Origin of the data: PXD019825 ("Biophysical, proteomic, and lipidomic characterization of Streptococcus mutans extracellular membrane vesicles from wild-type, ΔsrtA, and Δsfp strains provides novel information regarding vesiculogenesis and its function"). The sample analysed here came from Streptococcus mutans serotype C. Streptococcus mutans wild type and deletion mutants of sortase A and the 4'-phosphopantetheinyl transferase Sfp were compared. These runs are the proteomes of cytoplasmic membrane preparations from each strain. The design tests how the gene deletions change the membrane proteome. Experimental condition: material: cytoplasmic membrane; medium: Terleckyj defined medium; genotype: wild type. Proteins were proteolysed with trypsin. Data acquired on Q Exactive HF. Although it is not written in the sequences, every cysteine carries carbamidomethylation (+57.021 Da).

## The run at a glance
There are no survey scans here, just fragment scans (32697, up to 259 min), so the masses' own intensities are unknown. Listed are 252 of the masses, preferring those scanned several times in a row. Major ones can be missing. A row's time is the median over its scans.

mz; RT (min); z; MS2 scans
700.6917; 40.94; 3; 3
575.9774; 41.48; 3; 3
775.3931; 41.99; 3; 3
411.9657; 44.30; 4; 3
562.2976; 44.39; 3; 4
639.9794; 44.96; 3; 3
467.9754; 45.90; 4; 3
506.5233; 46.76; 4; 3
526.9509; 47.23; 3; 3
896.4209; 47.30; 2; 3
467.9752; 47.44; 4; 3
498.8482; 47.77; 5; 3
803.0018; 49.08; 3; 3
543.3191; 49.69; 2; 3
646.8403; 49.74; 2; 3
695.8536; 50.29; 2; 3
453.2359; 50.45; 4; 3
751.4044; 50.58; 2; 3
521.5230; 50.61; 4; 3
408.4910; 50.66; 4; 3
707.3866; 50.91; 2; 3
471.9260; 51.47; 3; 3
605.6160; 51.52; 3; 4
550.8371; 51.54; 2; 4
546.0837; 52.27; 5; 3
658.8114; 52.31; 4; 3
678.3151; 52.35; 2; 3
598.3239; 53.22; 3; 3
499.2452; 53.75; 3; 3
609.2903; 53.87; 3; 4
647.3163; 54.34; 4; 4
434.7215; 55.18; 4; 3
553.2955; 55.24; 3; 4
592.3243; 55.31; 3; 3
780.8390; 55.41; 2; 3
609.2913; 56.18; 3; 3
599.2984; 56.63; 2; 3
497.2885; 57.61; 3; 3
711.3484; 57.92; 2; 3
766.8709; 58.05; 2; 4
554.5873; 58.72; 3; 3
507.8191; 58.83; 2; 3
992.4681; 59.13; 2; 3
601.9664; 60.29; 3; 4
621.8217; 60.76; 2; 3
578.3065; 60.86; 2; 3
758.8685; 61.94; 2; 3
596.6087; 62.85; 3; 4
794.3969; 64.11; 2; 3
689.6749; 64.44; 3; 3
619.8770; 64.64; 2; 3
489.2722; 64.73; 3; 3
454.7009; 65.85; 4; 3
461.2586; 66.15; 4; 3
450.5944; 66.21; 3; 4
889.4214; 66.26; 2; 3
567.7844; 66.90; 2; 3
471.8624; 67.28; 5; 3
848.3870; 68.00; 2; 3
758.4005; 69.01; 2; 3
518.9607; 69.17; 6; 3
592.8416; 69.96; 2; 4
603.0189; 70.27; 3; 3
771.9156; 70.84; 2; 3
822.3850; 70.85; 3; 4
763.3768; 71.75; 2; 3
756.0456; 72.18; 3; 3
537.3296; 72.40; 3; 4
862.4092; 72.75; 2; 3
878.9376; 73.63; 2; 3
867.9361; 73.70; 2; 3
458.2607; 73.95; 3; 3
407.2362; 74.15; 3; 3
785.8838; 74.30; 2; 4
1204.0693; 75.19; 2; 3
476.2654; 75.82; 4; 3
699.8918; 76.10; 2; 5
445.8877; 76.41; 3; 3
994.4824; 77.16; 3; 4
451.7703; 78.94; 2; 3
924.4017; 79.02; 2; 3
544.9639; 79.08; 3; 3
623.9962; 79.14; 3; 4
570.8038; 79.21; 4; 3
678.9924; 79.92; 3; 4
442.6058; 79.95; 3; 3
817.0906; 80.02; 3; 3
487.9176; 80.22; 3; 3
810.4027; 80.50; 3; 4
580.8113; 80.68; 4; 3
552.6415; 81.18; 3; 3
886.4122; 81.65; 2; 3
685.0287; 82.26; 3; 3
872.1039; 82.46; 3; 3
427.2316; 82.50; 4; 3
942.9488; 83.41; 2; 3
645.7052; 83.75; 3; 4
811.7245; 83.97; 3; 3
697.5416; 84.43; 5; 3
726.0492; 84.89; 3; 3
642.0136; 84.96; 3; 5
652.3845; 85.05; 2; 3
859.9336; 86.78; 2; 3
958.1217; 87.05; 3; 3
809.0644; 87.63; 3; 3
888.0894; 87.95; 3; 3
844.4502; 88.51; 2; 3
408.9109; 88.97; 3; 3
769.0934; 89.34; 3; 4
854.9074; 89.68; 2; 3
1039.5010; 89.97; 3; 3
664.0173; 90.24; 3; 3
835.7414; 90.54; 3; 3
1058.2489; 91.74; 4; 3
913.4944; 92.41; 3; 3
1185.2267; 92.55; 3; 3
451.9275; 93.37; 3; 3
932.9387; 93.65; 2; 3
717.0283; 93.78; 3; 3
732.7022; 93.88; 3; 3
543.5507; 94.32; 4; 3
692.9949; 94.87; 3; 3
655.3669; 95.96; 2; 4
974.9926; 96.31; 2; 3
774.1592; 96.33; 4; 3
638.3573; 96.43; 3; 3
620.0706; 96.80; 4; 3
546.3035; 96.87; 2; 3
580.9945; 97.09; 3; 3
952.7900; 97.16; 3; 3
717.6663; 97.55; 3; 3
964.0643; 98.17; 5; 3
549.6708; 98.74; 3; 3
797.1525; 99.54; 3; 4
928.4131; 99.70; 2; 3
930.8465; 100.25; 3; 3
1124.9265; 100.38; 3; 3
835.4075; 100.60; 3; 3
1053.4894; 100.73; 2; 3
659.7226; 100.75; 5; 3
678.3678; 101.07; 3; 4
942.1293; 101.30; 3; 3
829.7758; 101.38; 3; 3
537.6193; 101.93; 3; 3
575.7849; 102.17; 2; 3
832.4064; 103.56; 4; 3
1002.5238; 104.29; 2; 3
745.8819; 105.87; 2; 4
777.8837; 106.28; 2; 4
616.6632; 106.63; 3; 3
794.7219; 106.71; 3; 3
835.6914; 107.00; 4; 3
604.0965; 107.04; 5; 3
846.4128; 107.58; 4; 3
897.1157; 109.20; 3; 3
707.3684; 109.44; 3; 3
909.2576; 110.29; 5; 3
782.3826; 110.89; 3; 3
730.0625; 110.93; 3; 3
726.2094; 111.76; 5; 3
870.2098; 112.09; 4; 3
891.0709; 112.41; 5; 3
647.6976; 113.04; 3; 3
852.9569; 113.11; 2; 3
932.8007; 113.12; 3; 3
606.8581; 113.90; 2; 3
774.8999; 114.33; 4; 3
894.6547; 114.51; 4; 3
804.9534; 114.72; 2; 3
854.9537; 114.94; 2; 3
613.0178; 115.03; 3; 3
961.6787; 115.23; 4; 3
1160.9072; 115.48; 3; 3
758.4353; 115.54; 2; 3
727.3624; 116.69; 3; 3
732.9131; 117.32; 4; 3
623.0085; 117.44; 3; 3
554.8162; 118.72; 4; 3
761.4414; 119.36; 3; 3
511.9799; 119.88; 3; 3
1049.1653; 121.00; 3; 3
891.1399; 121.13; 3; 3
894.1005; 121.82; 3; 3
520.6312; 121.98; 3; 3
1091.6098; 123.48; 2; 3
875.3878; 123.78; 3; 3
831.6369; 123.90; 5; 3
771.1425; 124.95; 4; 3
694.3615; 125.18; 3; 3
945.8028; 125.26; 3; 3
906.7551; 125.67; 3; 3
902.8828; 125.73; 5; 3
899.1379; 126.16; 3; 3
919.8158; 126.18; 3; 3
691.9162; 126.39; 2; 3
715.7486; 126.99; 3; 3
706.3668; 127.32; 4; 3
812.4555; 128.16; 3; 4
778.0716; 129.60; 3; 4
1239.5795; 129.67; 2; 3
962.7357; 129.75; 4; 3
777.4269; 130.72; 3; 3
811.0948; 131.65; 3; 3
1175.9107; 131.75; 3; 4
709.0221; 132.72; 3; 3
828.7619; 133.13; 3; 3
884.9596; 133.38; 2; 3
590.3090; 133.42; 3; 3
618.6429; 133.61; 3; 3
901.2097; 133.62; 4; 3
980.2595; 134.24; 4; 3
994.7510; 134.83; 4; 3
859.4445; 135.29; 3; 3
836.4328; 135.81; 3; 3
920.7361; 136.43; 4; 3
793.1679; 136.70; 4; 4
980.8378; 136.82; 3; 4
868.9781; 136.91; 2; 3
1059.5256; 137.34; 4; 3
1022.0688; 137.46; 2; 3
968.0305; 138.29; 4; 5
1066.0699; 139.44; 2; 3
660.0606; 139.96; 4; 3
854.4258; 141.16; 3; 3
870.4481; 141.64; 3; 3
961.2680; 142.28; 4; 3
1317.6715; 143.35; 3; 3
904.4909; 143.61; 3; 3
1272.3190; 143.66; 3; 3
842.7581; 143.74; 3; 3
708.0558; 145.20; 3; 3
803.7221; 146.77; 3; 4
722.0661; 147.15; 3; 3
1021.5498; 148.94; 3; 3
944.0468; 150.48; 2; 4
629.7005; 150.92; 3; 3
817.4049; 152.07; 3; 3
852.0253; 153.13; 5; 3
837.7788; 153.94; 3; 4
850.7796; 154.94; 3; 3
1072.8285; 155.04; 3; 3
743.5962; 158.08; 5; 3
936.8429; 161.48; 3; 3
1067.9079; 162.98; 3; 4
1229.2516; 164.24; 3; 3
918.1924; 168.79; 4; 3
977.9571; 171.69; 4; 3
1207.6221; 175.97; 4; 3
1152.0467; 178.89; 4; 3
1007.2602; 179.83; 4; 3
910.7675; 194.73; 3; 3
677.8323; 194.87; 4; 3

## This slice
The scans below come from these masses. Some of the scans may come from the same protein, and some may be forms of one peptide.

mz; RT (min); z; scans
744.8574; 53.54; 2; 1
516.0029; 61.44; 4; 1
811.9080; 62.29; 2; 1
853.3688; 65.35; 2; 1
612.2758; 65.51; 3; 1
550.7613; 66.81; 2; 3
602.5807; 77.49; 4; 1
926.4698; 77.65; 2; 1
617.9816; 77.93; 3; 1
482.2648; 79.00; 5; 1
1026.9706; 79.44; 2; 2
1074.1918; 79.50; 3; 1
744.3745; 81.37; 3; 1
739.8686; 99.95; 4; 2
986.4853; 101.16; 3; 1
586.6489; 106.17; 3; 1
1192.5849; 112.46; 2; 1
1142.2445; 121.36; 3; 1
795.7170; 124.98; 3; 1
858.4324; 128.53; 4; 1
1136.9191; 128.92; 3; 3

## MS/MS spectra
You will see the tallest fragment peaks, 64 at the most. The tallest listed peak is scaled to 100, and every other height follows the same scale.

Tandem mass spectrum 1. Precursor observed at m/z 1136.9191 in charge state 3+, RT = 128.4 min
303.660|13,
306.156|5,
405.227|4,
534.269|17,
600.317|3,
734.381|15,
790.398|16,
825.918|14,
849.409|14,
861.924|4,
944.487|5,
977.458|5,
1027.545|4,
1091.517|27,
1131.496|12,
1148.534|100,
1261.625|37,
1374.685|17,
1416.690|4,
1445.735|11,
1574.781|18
Explained peaks:
306.156 y2
405.227 y3
534.269 y4
734.381 y6
849.409 y7
944.487 b9
977.458 y8
1027.545 b10-H2O
1091.517 y9
1131.496 y10-NH3
1148.534 y10
1261.625 y11
1374.685 y12
1445.735 y13
1574.781 y14
Proposed peptide: IVSQTTSNLTTAAQYAAIEALIGNQDTVEVMR, very likely
From: Asparagine--oxo-acid transaminase (aspB, Q8DTM1)

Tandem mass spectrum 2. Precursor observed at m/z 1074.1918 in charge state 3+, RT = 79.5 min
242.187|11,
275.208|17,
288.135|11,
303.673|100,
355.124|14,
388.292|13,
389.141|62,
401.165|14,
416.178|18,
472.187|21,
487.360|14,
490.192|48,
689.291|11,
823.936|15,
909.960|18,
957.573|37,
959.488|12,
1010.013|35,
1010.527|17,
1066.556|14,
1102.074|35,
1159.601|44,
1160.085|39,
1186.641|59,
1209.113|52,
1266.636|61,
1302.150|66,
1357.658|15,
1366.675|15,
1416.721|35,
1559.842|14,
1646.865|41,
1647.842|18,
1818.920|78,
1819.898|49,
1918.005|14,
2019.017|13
Explained peaks:
242.187 int LK
275.208 y2
288.135 int WT
388.292 y3
389.141 b3
401.165 int ADVD
416.178 int TQAD
472.187 b4-H2O
487.360 y4
490.192 b4
689.291 b6
823.936 y16++
909.960 y18++
957.573 y8
959.488 y19++
1010.013 y20++
1066.556 y21++
1102.074 y22++
1159.601 y23++
1186.641 y11
1209.113 y24++
1266.636 y25++
1302.150 y26++
1357.658 y27-NH3++
1416.721 y28++
1559.842 y15
1646.865 y16
1818.920 y18
1918.005 y19
2019.017 y20
Proposed peptide: SDWTQADVDALTVGDSSTGKGGDNLNEVLKK, near certain
From: MFS transporter (IGS65_006205, A0AAX1K0G0)

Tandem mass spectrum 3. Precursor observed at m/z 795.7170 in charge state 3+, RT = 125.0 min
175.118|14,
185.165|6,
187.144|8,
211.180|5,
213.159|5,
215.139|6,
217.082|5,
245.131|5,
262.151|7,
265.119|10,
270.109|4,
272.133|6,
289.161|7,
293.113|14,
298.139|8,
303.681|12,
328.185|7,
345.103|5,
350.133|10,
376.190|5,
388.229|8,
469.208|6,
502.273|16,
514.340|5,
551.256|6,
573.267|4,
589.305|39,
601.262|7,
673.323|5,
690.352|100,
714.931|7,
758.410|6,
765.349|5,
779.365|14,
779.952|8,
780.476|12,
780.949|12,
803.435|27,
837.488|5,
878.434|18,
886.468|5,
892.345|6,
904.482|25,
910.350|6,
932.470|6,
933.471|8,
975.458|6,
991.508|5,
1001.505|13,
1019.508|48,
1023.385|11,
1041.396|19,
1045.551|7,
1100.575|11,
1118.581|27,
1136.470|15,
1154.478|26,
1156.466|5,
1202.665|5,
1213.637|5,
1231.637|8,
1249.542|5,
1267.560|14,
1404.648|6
Explained peaks:
175.118 y1
185.165 int IV-CO
187.144 int TL-CO
213.159 int IV
215.139 int TL
217.082 int DT
245.131 int MI
265.119 a2
270.109 int GPN(deam)
272.133 y2-NH3
289.161 y2
293.113 b2
328.185 int IVD
350.133 b3
388.229 y3
502.273 y4
589.305 y5
601.262 int PN(deam)GSMI
673.323 y6-NH3
690.352 y6
803.435 y7
886.468 y8-H2O
892.345 b9-H2O
904.482 y8
910.350 b9
1001.505 y9-H2O
1019.508 y9
1023.385 b10-H2O
1041.396 b10
1100.575 y10-H2O
1118.581 y10
1136.470 b11-H2O
1154.478 b11
1249.542 b12-H2O
1267.560 b12
Proposed peptide: YEGFGPN(deam)GSMIIVDTLTSNVNR, very likely
From: Probable transcriptional regulatory protein SMU_1789c (SMU_1789c, Q8DSJ4)

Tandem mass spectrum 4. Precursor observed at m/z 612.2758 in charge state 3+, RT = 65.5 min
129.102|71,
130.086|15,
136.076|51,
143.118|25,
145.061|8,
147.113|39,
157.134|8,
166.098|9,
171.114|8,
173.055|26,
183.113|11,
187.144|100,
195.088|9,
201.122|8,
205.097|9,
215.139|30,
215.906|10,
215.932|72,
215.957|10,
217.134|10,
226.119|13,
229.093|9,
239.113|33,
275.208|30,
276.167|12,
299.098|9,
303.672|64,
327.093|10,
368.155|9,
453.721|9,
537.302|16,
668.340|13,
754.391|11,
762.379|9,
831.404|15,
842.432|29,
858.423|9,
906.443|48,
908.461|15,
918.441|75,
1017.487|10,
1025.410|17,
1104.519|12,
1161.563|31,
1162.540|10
Explained peaks:
129.102 y1-H2O
130.086 y1-NH3
136.076 imm Y
145.061 a2
147.113 y1
173.055 b2
229.093 int GGN
275.208 y2
327.093 b4-NH3
537.302 y4
668.340 y5
831.404 y6
918.441 y7
1104.519 y9
1161.563 y10
Proposed peptide: N(deam)GGNMGAAGSVSYMFDKK, very likely
From: Probable transcriptional regulatory protein SMU_1789c (SMU_1789c, Q8DSJ4)

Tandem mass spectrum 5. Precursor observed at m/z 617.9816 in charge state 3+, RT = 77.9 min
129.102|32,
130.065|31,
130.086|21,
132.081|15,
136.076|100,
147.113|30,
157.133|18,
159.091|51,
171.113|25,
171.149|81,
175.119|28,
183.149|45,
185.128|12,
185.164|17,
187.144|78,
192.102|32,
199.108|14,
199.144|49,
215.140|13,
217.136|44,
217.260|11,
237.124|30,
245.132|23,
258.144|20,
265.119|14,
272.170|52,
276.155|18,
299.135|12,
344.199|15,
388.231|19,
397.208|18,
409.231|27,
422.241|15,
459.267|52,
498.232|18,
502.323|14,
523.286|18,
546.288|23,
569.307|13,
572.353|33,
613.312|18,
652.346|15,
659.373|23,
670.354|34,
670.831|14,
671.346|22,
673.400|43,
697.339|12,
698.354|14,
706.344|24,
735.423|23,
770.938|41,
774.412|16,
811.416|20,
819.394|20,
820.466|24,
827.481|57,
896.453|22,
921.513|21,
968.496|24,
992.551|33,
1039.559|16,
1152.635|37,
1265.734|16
Explained peaks:
129.102 y1-H2O
130.086 y1-NH3
136.076 imm Y
147.113 y1
199.108 y3++
217.136 a2
245.132 b2
344.199 b3
397.208 y3
698.354 y6
896.453 y8
Proposed peptide: MIVLNSPSNPTGMIYSK, very likely
From: Asparagine--oxo-acid transaminase (aspB, Q8DTM1)

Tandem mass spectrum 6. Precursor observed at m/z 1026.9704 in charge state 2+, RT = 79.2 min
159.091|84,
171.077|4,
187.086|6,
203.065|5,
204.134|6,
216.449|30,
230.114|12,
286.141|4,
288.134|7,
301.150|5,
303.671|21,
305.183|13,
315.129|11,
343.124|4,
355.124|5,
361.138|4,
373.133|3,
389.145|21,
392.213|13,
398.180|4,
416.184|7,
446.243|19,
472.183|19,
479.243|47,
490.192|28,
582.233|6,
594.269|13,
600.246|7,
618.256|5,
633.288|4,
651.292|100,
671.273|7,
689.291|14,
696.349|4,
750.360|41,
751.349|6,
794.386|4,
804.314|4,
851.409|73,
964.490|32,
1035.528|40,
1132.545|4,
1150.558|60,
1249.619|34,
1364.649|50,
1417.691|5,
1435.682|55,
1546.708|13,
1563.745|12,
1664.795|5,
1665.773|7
Relative to scan 2, this peptide measures about 1167.63 Da lighter. The peaks in common include scan 2's b3, b4 and b6. Moved by the same mass: scan 2's y15 to 392.213 (y4 here), y16 to 479.243 (y5 here), y18 to 651.292 (y7 here), y19 to 750.360 (y8 here), y20 to 851.409 (y9 here).
Explained peaks:
159.091 imm W
203.065 b2
204.134 y2
230.114 int TQ
286.141 int ADV
288.134 int WT
301.150 int TQA
305.183 y3
315.129 int QAD
389.145 b3
392.213 y4
472.183 b4-H2O
479.243 y5
490.192 b4
594.269 y6
600.246 b5-H2O
618.256 b5
633.288 y7-H2O
651.292 y7
671.273 b6-H2O
689.291 b6
750.360 y8
804.314 b7
851.409 y9
964.490 y10
1035.528 y11
1132.545 y12-H2O
1150.558 y12
1249.619 y13
1364.649 y14
1435.682 y15
1546.708 y16-NH3
1563.745 y16
1664.795 y17
Proposed peptide: SDWTQADVDALTVGDSSTGK, near certain
From: MFS transporter (IGS65_006205, A0AAX1K0G0)

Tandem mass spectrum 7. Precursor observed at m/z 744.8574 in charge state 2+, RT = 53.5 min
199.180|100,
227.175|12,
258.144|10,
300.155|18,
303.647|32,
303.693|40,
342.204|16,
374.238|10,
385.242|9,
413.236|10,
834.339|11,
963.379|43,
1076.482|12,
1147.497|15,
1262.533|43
Explained peaks:
199.180 a2
227.175 b2
258.144 y2-NH3
300.155 int IDA
342.204 b3
374.238 y3
385.242 a4
413.236 b4
834.339 y7
963.379 y8
1076.482 y9
1147.497 y10
1262.533 y11
Proposed peptide: LIDALEDDDDVQK, near certain
From: Probable transcriptional regulatory protein SMU_1789c (SMU_1789c, Q8DSJ4)

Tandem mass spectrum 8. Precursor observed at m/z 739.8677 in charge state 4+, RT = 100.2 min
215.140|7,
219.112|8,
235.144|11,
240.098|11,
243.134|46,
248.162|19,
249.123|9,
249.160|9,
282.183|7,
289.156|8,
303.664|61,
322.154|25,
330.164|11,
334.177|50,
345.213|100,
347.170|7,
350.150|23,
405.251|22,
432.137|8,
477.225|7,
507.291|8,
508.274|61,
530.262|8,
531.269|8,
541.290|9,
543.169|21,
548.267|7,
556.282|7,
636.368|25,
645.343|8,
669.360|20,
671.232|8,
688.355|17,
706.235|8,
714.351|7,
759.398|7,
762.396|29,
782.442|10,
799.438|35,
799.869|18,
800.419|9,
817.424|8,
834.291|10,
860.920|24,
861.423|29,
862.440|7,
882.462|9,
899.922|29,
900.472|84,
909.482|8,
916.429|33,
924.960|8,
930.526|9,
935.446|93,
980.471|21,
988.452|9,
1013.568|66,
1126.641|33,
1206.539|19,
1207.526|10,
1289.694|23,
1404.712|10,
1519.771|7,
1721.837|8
Explained peaks:
215.140 int LT
219.112 int FA
243.134 int LE
248.162 y2
330.164 int SLE
334.177 b3
345.213 y3
347.170 int FAQ
432.137 int SNDD
507.291 y8++
508.274 y4
636.368 y5
762.396 b7
799.438 y6
817.424 y13++
860.920 y14++
861.423 y14++ M+1
882.462 y7-H2O
900.472 y7
909.482 b8
916.429 y15-NH3++
924.960 y15++
980.471 y16-NH3++
1013.568 y8
1126.641 y9
1289.694 y10
1519.771 y12
Proposed peptide: LGYVSLEFAQQSNDDYLLTYKYPTK, near certain
From: MFS transporter (IGS65_006205, A0AAX1K0G0)

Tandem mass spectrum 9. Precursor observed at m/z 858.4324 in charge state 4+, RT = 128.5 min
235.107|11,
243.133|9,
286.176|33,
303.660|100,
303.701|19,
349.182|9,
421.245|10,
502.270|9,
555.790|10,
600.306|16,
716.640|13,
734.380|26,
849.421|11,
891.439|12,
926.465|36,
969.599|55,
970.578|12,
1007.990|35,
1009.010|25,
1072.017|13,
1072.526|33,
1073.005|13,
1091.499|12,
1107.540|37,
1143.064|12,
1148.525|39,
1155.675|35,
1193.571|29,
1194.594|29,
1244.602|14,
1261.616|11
Explained peaks:
734.380 y6
849.421 y7
926.465 y17++
1007.990 y18++
1072.017 y19++
1072.526 y19++ M+1
1091.499 y9
1107.540 y20++
1143.064 y21++
1148.525 y10
1193.571 y22++
1244.602 y11-NH3
1261.616 y11
Proposed peptide: IVSQTTSNLTTAAQYAAIEALIGNQDTVEVMR with a sodium ion in place of a proton (+21.982 Da); the site is not settled, toss-up
From: Asparagine--oxo-acid transaminase (aspB, Q8DTM1), if the peptide is right

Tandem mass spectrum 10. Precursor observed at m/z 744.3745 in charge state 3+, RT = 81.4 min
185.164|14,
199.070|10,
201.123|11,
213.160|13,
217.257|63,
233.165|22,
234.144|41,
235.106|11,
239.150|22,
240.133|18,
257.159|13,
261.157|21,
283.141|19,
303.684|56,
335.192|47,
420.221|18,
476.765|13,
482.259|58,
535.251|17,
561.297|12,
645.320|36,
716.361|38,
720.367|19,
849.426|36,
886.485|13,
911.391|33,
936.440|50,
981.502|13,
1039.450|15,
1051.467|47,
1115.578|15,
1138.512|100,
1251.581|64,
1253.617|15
Explained peaks:
201.123 int LS
233.165 int FI-CO
234.144 y2
235.106 int YA
239.150 b2-H2O
240.133 b2-NH3
257.159 b2
261.157 int FI
335.192 y3
420.221 b3
482.259 y4
535.251 b4
645.320 y5
716.361 y6
720.367 b6
849.426 b7-H2O
936.440 y8
1051.467 y9
1138.512 y10
1251.581 y11
Proposed peptide: KQYN(deam)GKFILSDGYAYFTSK, very likely
From: MFS transporter (IGS65_006205, A0AAX1K0G0)

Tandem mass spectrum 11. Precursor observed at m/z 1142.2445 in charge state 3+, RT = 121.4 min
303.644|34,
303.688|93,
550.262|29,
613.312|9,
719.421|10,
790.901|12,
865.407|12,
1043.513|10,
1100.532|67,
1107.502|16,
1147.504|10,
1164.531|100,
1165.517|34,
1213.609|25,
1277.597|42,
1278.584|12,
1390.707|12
Compared with scan 1, the neutral mass is about 15.98 Da heavier. Shifted by that mass: that scan's y9 to 1107.502, y10 to 1164.531, y11 to 1277.597.
Explained peaks:
550.262 y4
613.312 b6-NH3
865.407 y7
1043.513 y9-CH4SO
1100.532 y10-CH4SO
1107.502 y9
1147.504 y10-NH3
1164.531 y10
1213.609 y11-CH4SO
1277.597 y11
1390.707 y12
Proposed peptide: IVSQTTSNLTTAAQYAAIEALIGNQDTVEVM(ox)R, toss-up
From: Asparagine--oxo-acid transaminase (aspB, Q8DTM1), if the peptide is right

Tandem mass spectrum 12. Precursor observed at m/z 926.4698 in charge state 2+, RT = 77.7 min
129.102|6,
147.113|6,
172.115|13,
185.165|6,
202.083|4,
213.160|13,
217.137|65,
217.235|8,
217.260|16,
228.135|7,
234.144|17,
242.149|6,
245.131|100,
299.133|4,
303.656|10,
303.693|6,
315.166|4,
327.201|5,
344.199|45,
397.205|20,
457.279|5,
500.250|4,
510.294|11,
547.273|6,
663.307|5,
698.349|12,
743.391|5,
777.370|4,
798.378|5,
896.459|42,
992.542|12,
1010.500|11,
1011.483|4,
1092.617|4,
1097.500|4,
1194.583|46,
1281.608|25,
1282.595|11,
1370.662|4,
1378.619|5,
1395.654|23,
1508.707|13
The same neutral mass as scan 5, at another charge and at about the same time. Shared peaks include that scan's b2, b3, y1, y3, y6 and y8.
Explained peaks:
129.102 y1-H2O
147.113 y1
185.165 int IV-CO
202.083 int NS
213.160 int IV
217.137 a2
228.135 int LN
234.144 y2
245.131 b2
299.133 int NSP
315.166 int LNS
327.201 int VLN
344.199 b3
397.205 y3
457.279 b4
500.250 int PTGMI
510.294 y4
698.349 y6
896.459 y8
1010.500 y9
1194.583 y11
1281.608 y12
1378.619 y13-NH3
1395.654 y13
Proposed peptide: MIVLNSPSNPTGMIYSK, near certain
From: Asparagine--oxo-acid transaminase (aspB, Q8DTM1)

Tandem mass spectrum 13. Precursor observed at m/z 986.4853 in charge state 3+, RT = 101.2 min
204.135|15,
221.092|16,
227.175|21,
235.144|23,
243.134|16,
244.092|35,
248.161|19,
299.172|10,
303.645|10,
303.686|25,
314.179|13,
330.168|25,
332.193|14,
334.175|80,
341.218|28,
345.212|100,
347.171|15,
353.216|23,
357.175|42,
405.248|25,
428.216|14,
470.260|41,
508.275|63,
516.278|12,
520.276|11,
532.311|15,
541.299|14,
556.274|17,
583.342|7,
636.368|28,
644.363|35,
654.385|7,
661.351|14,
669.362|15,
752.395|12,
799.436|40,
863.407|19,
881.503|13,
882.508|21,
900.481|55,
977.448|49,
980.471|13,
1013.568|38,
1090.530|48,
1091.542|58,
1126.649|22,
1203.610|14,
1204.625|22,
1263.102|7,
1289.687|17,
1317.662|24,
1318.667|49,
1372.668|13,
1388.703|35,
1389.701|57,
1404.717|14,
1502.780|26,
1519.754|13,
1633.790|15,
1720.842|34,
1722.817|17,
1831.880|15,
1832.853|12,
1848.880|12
Explained peaks:
248.161 y2
330.168 int SLE
334.175 b3
345.212 y3
508.275 y4
520.276 b5
556.274 int TYKY
636.368 y5
799.436 y6
900.481 y7
980.471 p-H2O+++
1013.568 y8
1091.542 b10-H2O
1126.649 y9
1263.102 y21++
1404.717 y11
1519.754 y12
1633.790 y13
1720.842 y14
1831.880 y15-NH3
1848.880 y15
Proposed peptide: LGYVSLEFAQ(deam)QSNDDYLLTYKYPTK, toss-up; alternatively LGYVSLEFAQQ(deam)SNDDYLLTYKYPTK, toss-up; alternatively LGYVSLEFAQQSN(deam)DDYLLTYKYPTK, long shot
The doubt is over which residue is modified.
From: MFS transporter (IGS65_006205, A0AAX1K0G0)

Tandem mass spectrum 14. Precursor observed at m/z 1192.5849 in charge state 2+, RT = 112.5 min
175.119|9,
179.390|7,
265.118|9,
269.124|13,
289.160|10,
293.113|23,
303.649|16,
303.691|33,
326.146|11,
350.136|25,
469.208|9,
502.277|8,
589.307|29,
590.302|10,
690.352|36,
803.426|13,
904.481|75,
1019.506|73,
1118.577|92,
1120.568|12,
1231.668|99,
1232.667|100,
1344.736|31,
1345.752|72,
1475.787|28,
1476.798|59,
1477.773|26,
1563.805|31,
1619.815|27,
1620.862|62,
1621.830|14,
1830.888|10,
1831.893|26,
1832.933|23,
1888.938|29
Relative to scan 3, the neutral mass is about 0.97 Da lighter. The peaks in common include scan 3's y2, y4, y5, y6, y7, y8, y9 and y10.
Explained peaks:
175.119 y1
265.118 a2
269.124 int GPN
289.160 y2
293.113 b2
326.146 int GPNG
350.136 b3
502.277 y4
589.307 y5
690.352 y6
803.426 y7
904.481 y8
1019.506 y9
1118.577 y10
1231.668 y11
1232.667 y11 M+1
1344.736 y12
1475.787 y13
1619.815 y15
Proposed peptide: YEGFGPNGSMIIVDTLTSNVNR, near certain
From: Probable transcriptional regulatory protein SMU_1789c (SMU_1789c, Q8DSJ4)

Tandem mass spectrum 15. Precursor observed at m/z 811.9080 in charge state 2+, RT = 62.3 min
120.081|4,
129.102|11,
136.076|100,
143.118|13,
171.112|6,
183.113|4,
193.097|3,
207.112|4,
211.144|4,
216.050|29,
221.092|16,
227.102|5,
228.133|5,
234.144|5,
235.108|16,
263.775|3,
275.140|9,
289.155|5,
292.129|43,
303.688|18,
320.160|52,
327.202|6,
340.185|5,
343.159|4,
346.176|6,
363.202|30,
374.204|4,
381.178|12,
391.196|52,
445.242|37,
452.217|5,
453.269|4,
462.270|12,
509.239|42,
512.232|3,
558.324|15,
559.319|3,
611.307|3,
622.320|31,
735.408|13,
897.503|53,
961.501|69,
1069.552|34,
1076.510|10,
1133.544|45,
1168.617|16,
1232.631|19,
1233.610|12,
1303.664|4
Explained peaks:
129.102 a2
136.076 imm Y
143.118 int AV-CO
171.112 int AV
193.097 int GY-CO
207.112 int YA-CO
221.092 int GY
227.102 int PE
228.133 int AVG
234.144 y2
235.108 int YA
292.129 int GYA
320.160 b3
340.185 int PEI
343.159 int AVGD
363.202 a4
381.178 y3
391.196 b4
445.242 y5-CH4SO
452.217 y4
453.269 int PEII
509.239 y5
558.324 y6-CH4SO
622.320 y6
735.408 y7
897.503 y9-CH4SO
961.501 y9
1069.552 y11-CH4SO
1076.510 y10
1133.544 y11
1168.617 y12-CH4SO
1232.631 y12
1303.664 y13
Proposed peptide: VGYAVGDPEIIGAM(ox)SK, near certain
From: Asparagine--oxo-acid transaminase (aspB, Q8DTM1)

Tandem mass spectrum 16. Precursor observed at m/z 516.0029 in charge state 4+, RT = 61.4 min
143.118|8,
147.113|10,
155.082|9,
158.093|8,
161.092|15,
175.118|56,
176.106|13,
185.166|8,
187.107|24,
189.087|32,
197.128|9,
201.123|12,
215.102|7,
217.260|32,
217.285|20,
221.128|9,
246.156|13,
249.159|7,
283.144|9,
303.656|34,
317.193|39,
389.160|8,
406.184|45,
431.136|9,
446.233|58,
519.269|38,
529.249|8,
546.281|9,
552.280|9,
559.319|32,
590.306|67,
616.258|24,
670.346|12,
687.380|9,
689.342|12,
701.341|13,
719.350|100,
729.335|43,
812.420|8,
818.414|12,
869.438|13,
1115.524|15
Explained peaks:
158.093 y1-NH3
161.092 a2
175.118 y1
189.087 b2
246.156 y2
317.193 y3
446.233 y4
559.319 y5
670.346 y6-NH3
687.380 y6
Proposed peptide: TSEEN(deam)HFKATVEQLEAAR, likely; alternatively TSEENHFKATVEQLEAAR as its M+1 isotope, long shot
The 1 Da shift has two readings: isotope or deamidation.
From: Asparagine--oxo-acid transaminase (aspB, Q8DTM1)

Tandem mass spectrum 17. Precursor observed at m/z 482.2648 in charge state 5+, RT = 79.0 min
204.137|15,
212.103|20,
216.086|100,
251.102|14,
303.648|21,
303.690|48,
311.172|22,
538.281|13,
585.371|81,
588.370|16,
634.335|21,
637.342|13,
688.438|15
Explained peaks:
311.172 int PNV
538.281 b5
585.371 y5
637.342 b6
Proposed peptide: VPGFHVVKPEGAFYFFPNVKK, toss-up
From: Asparagine--oxo-acid transaminase (aspB, Q8DTM1), if the peptide is right

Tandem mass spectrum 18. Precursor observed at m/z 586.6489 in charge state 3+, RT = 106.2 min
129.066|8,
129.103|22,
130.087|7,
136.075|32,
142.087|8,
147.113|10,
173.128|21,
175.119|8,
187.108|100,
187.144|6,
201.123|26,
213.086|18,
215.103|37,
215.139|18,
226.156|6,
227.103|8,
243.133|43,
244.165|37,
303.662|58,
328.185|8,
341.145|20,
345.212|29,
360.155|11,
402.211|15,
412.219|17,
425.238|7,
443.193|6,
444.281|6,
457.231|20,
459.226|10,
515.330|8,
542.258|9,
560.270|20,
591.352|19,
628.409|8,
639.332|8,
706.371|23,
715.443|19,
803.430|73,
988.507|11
Explained peaks:
129.103 y1-H2O
130.087 y1-NH3
147.113 y1
173.128 int LS-CO
187.108 a2
201.123 int LS
213.086 int PD
215.103 b2
215.139 int LE-CO
226.156 y2-H2O
243.133 int LE
244.165 y2
328.185 b3
341.145 int QPD
345.212 y3
360.155 int PDF
402.211 y7++
444.281 y4
457.231 b4
459.226 int PDFV
560.270 int PDFVT
591.352 y5
639.332 b6-H2O
706.371 y6
803.430 y7
988.507 y9
Proposed peptide: DVLELSLGQPDFVTPK, near certain
From: Asparagine--oxo-acid transaminase (aspB, Q8DTM1)

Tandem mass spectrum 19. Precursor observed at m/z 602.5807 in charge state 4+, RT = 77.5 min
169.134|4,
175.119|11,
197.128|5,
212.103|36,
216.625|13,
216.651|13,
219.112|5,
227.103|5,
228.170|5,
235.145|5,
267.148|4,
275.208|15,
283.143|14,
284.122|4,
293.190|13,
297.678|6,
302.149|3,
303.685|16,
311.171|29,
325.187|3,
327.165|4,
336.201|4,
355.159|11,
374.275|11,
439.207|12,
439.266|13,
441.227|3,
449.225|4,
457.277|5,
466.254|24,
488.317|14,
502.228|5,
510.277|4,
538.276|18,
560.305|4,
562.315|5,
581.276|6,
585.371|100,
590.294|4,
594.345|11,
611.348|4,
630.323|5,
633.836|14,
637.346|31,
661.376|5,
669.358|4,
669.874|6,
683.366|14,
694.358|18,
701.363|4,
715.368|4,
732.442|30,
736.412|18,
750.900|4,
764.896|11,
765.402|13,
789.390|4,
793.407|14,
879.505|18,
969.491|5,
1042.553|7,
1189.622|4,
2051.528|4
Explained peaks:
169.134 a2
197.128 b2
212.103 int PN
219.112 int AF
227.103 int PE
228.170 int VK
275.208 y2
284.122 int PEG
293.190 y5++
302.149 int PGF
311.171 int PNV
336.201 int HVV
355.159 int PEGA
374.275 y3
439.207 int PGFH
439.266 int PNVK
441.227 int GFHV
488.317 y4
502.228 int PEGAF
510.277 a5
538.276 b5
585.371 y5
637.346 b6
683.366 b13++
715.368 y12-NH3++
732.442 y6
736.412 b7
764.896 b14++
765.402 b14++ M+1
879.505 y7
1189.622 y9
Proposed peptide: VPGFHVVKPEGAFYFFPNVKK, near certain
From: Asparagine--oxo-acid transaminase (aspB, Q8DTM1)

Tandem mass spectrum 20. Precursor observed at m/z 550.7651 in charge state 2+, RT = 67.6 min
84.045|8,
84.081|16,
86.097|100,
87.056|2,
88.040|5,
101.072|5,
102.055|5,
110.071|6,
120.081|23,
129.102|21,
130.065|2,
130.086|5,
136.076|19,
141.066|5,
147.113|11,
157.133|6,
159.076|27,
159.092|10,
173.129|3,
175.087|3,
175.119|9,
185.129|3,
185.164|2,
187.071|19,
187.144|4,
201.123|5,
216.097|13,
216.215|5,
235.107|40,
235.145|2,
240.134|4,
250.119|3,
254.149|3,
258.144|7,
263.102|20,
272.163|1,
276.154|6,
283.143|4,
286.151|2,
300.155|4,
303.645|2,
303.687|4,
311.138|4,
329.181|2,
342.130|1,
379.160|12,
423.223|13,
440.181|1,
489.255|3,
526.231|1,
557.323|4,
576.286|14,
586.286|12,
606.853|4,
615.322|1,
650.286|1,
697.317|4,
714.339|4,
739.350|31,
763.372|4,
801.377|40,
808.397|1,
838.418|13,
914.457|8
Explained peaks:
84.045 imm E-H2O
84.081 imm K-NH3
86.097 imm L/I
88.040 a1
101.072 imm Q
102.055 imm E
120.081 imm F
129.102 y1-H2O
130.086 y1-NH3
136.076 imm Y
147.113 y1
157.133 int AI-CO
159.076 a2
173.129 int IS-CO
185.129 int AI
187.071 b2
201.123 int IS
216.097 int SQ
258.144 y2-H2O
272.163 a3
276.154 y2
283.143 int YF-CO
300.155 b3
311.138 int YF
329.181 int ISQ
379.160 int SQY
423.223 y3
440.181 int YFE
526.231 int SQYF
586.286 y4
697.317 y5-NH3
714.339 y5
801.377 y6
914.457 y7
Proposed peptide: DAISQYFEK, near certain
From: Asparagine--oxo-acid transaminase (aspB, Q8DTM1)

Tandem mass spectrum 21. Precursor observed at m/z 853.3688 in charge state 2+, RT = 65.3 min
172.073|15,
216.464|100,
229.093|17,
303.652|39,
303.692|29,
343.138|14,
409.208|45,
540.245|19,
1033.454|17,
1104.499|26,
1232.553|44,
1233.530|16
Explained peaks:
172.073 b2
229.093 b3
343.138 b4
409.208 y3
540.245 y4
1033.454 y9
1104.499 y10
1232.553 y12
Proposed peptide: NGGNMGAAGSVSYMFDK, near certain
From: Probable transcriptional regulatory protein SMU_1789c (SMU_1789c, Q8DSJ4)

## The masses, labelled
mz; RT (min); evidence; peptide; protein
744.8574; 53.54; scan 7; LIDALEDDDDVQK; SMU_1789c
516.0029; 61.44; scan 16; TSEEN(deam)HFKATVEQLEAAR (uncertain); aspB
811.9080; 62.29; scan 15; VGYAVGDPEIIGAM(ox)SK; aspB
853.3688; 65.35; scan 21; NGGNMGAAGSVSYMFDK; SMU_1789c
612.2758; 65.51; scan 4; N(deam)GGNMGAAGSVSYMFDKK; SMU_1789c
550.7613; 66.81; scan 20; DAISQYFEK; aspB
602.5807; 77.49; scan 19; VPGFHVVKPEGAFYFFPNVKK; aspB
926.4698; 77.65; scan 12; MIVLNSPSNPTGMIYSK; aspB
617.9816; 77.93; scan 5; MIVLNSPSNPTGMIYSK; aspB
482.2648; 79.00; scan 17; VPGFHVVKPEGAFYFFPNVKK (uncertain); aspB, if the peptide is right
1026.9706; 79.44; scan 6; SDWTQADVDALTVGDSSTGK; MFS transporter (A0AAX1K0G0)
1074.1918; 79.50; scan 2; SDWTQADVDALTVGDSSTGKGGDNLNEVLKK; MFS transporter (A0AAX1K0G0)
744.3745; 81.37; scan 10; KQYN(deam)GKFILSDGYAYFTSK; MFS transporter (A0AAX1K0G0)
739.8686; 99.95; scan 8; LGYVSLEFAQQSNDDYLLTYKYPTK; MFS transporter (A0AAX1K0G0)
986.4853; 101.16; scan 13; LGYVSLEFAQ(deam)QSNDDYLLTYKYPTK (site uncertain); MFS transporter (A0AAX1K0G0)
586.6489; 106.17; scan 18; DVLELSLGQPDFVTPK; aspB
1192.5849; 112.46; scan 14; YEGFGPNGSMIIVDTLTSNVNR; SMU_1789c
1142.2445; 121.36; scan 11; IVSQTTSNLTTAAQYAAIEALIGNQDTVEVM(ox)R (uncertain); aspB, if the peptide is right
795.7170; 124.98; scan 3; YEGFGPN(deam)GSMIIVDTLTSNVNR; SMU_1789c
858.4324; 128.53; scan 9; IVSQTTSNLTTAAQYAAIEALIGNQDTVEVMR, carrying a sodium ion in place of a proton (+21.982 Da) at an undetermined site (only a guess); aspB, if the peptide is right
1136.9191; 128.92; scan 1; IVSQTTSNLTTAAQYAAIEALIGNQDTVEVMR; aspB

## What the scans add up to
- Scans 1, 5, 12, 15, 16, 18, 19 and 20: 7 peptides of Asparagine--oxo-acid transaminase (aspB, Q8DTM1). These scans cover residues 32-47, 76-84, 145-162, 168-184, 248-295 and 312-332 of its 393 residues. Scans 9, 11 and 17 may belong here too.
- Scans 2, 6, 8, 10 and 13: 4 peptides of MFS transporter (IGS65_006205, A0AAX1K0G0). These scans cover residues 290-308, 320-350 and 387-411 of its 411 residues.
- Scans 3, 4, 7, 14 and 21: 4 peptides of Probable transcriptional regulatory protein SMU_1789c (SMU_1789c, Q8DSJ4). These scans cover residues 84-105, 117-134 and 218-230 of its 238 residues.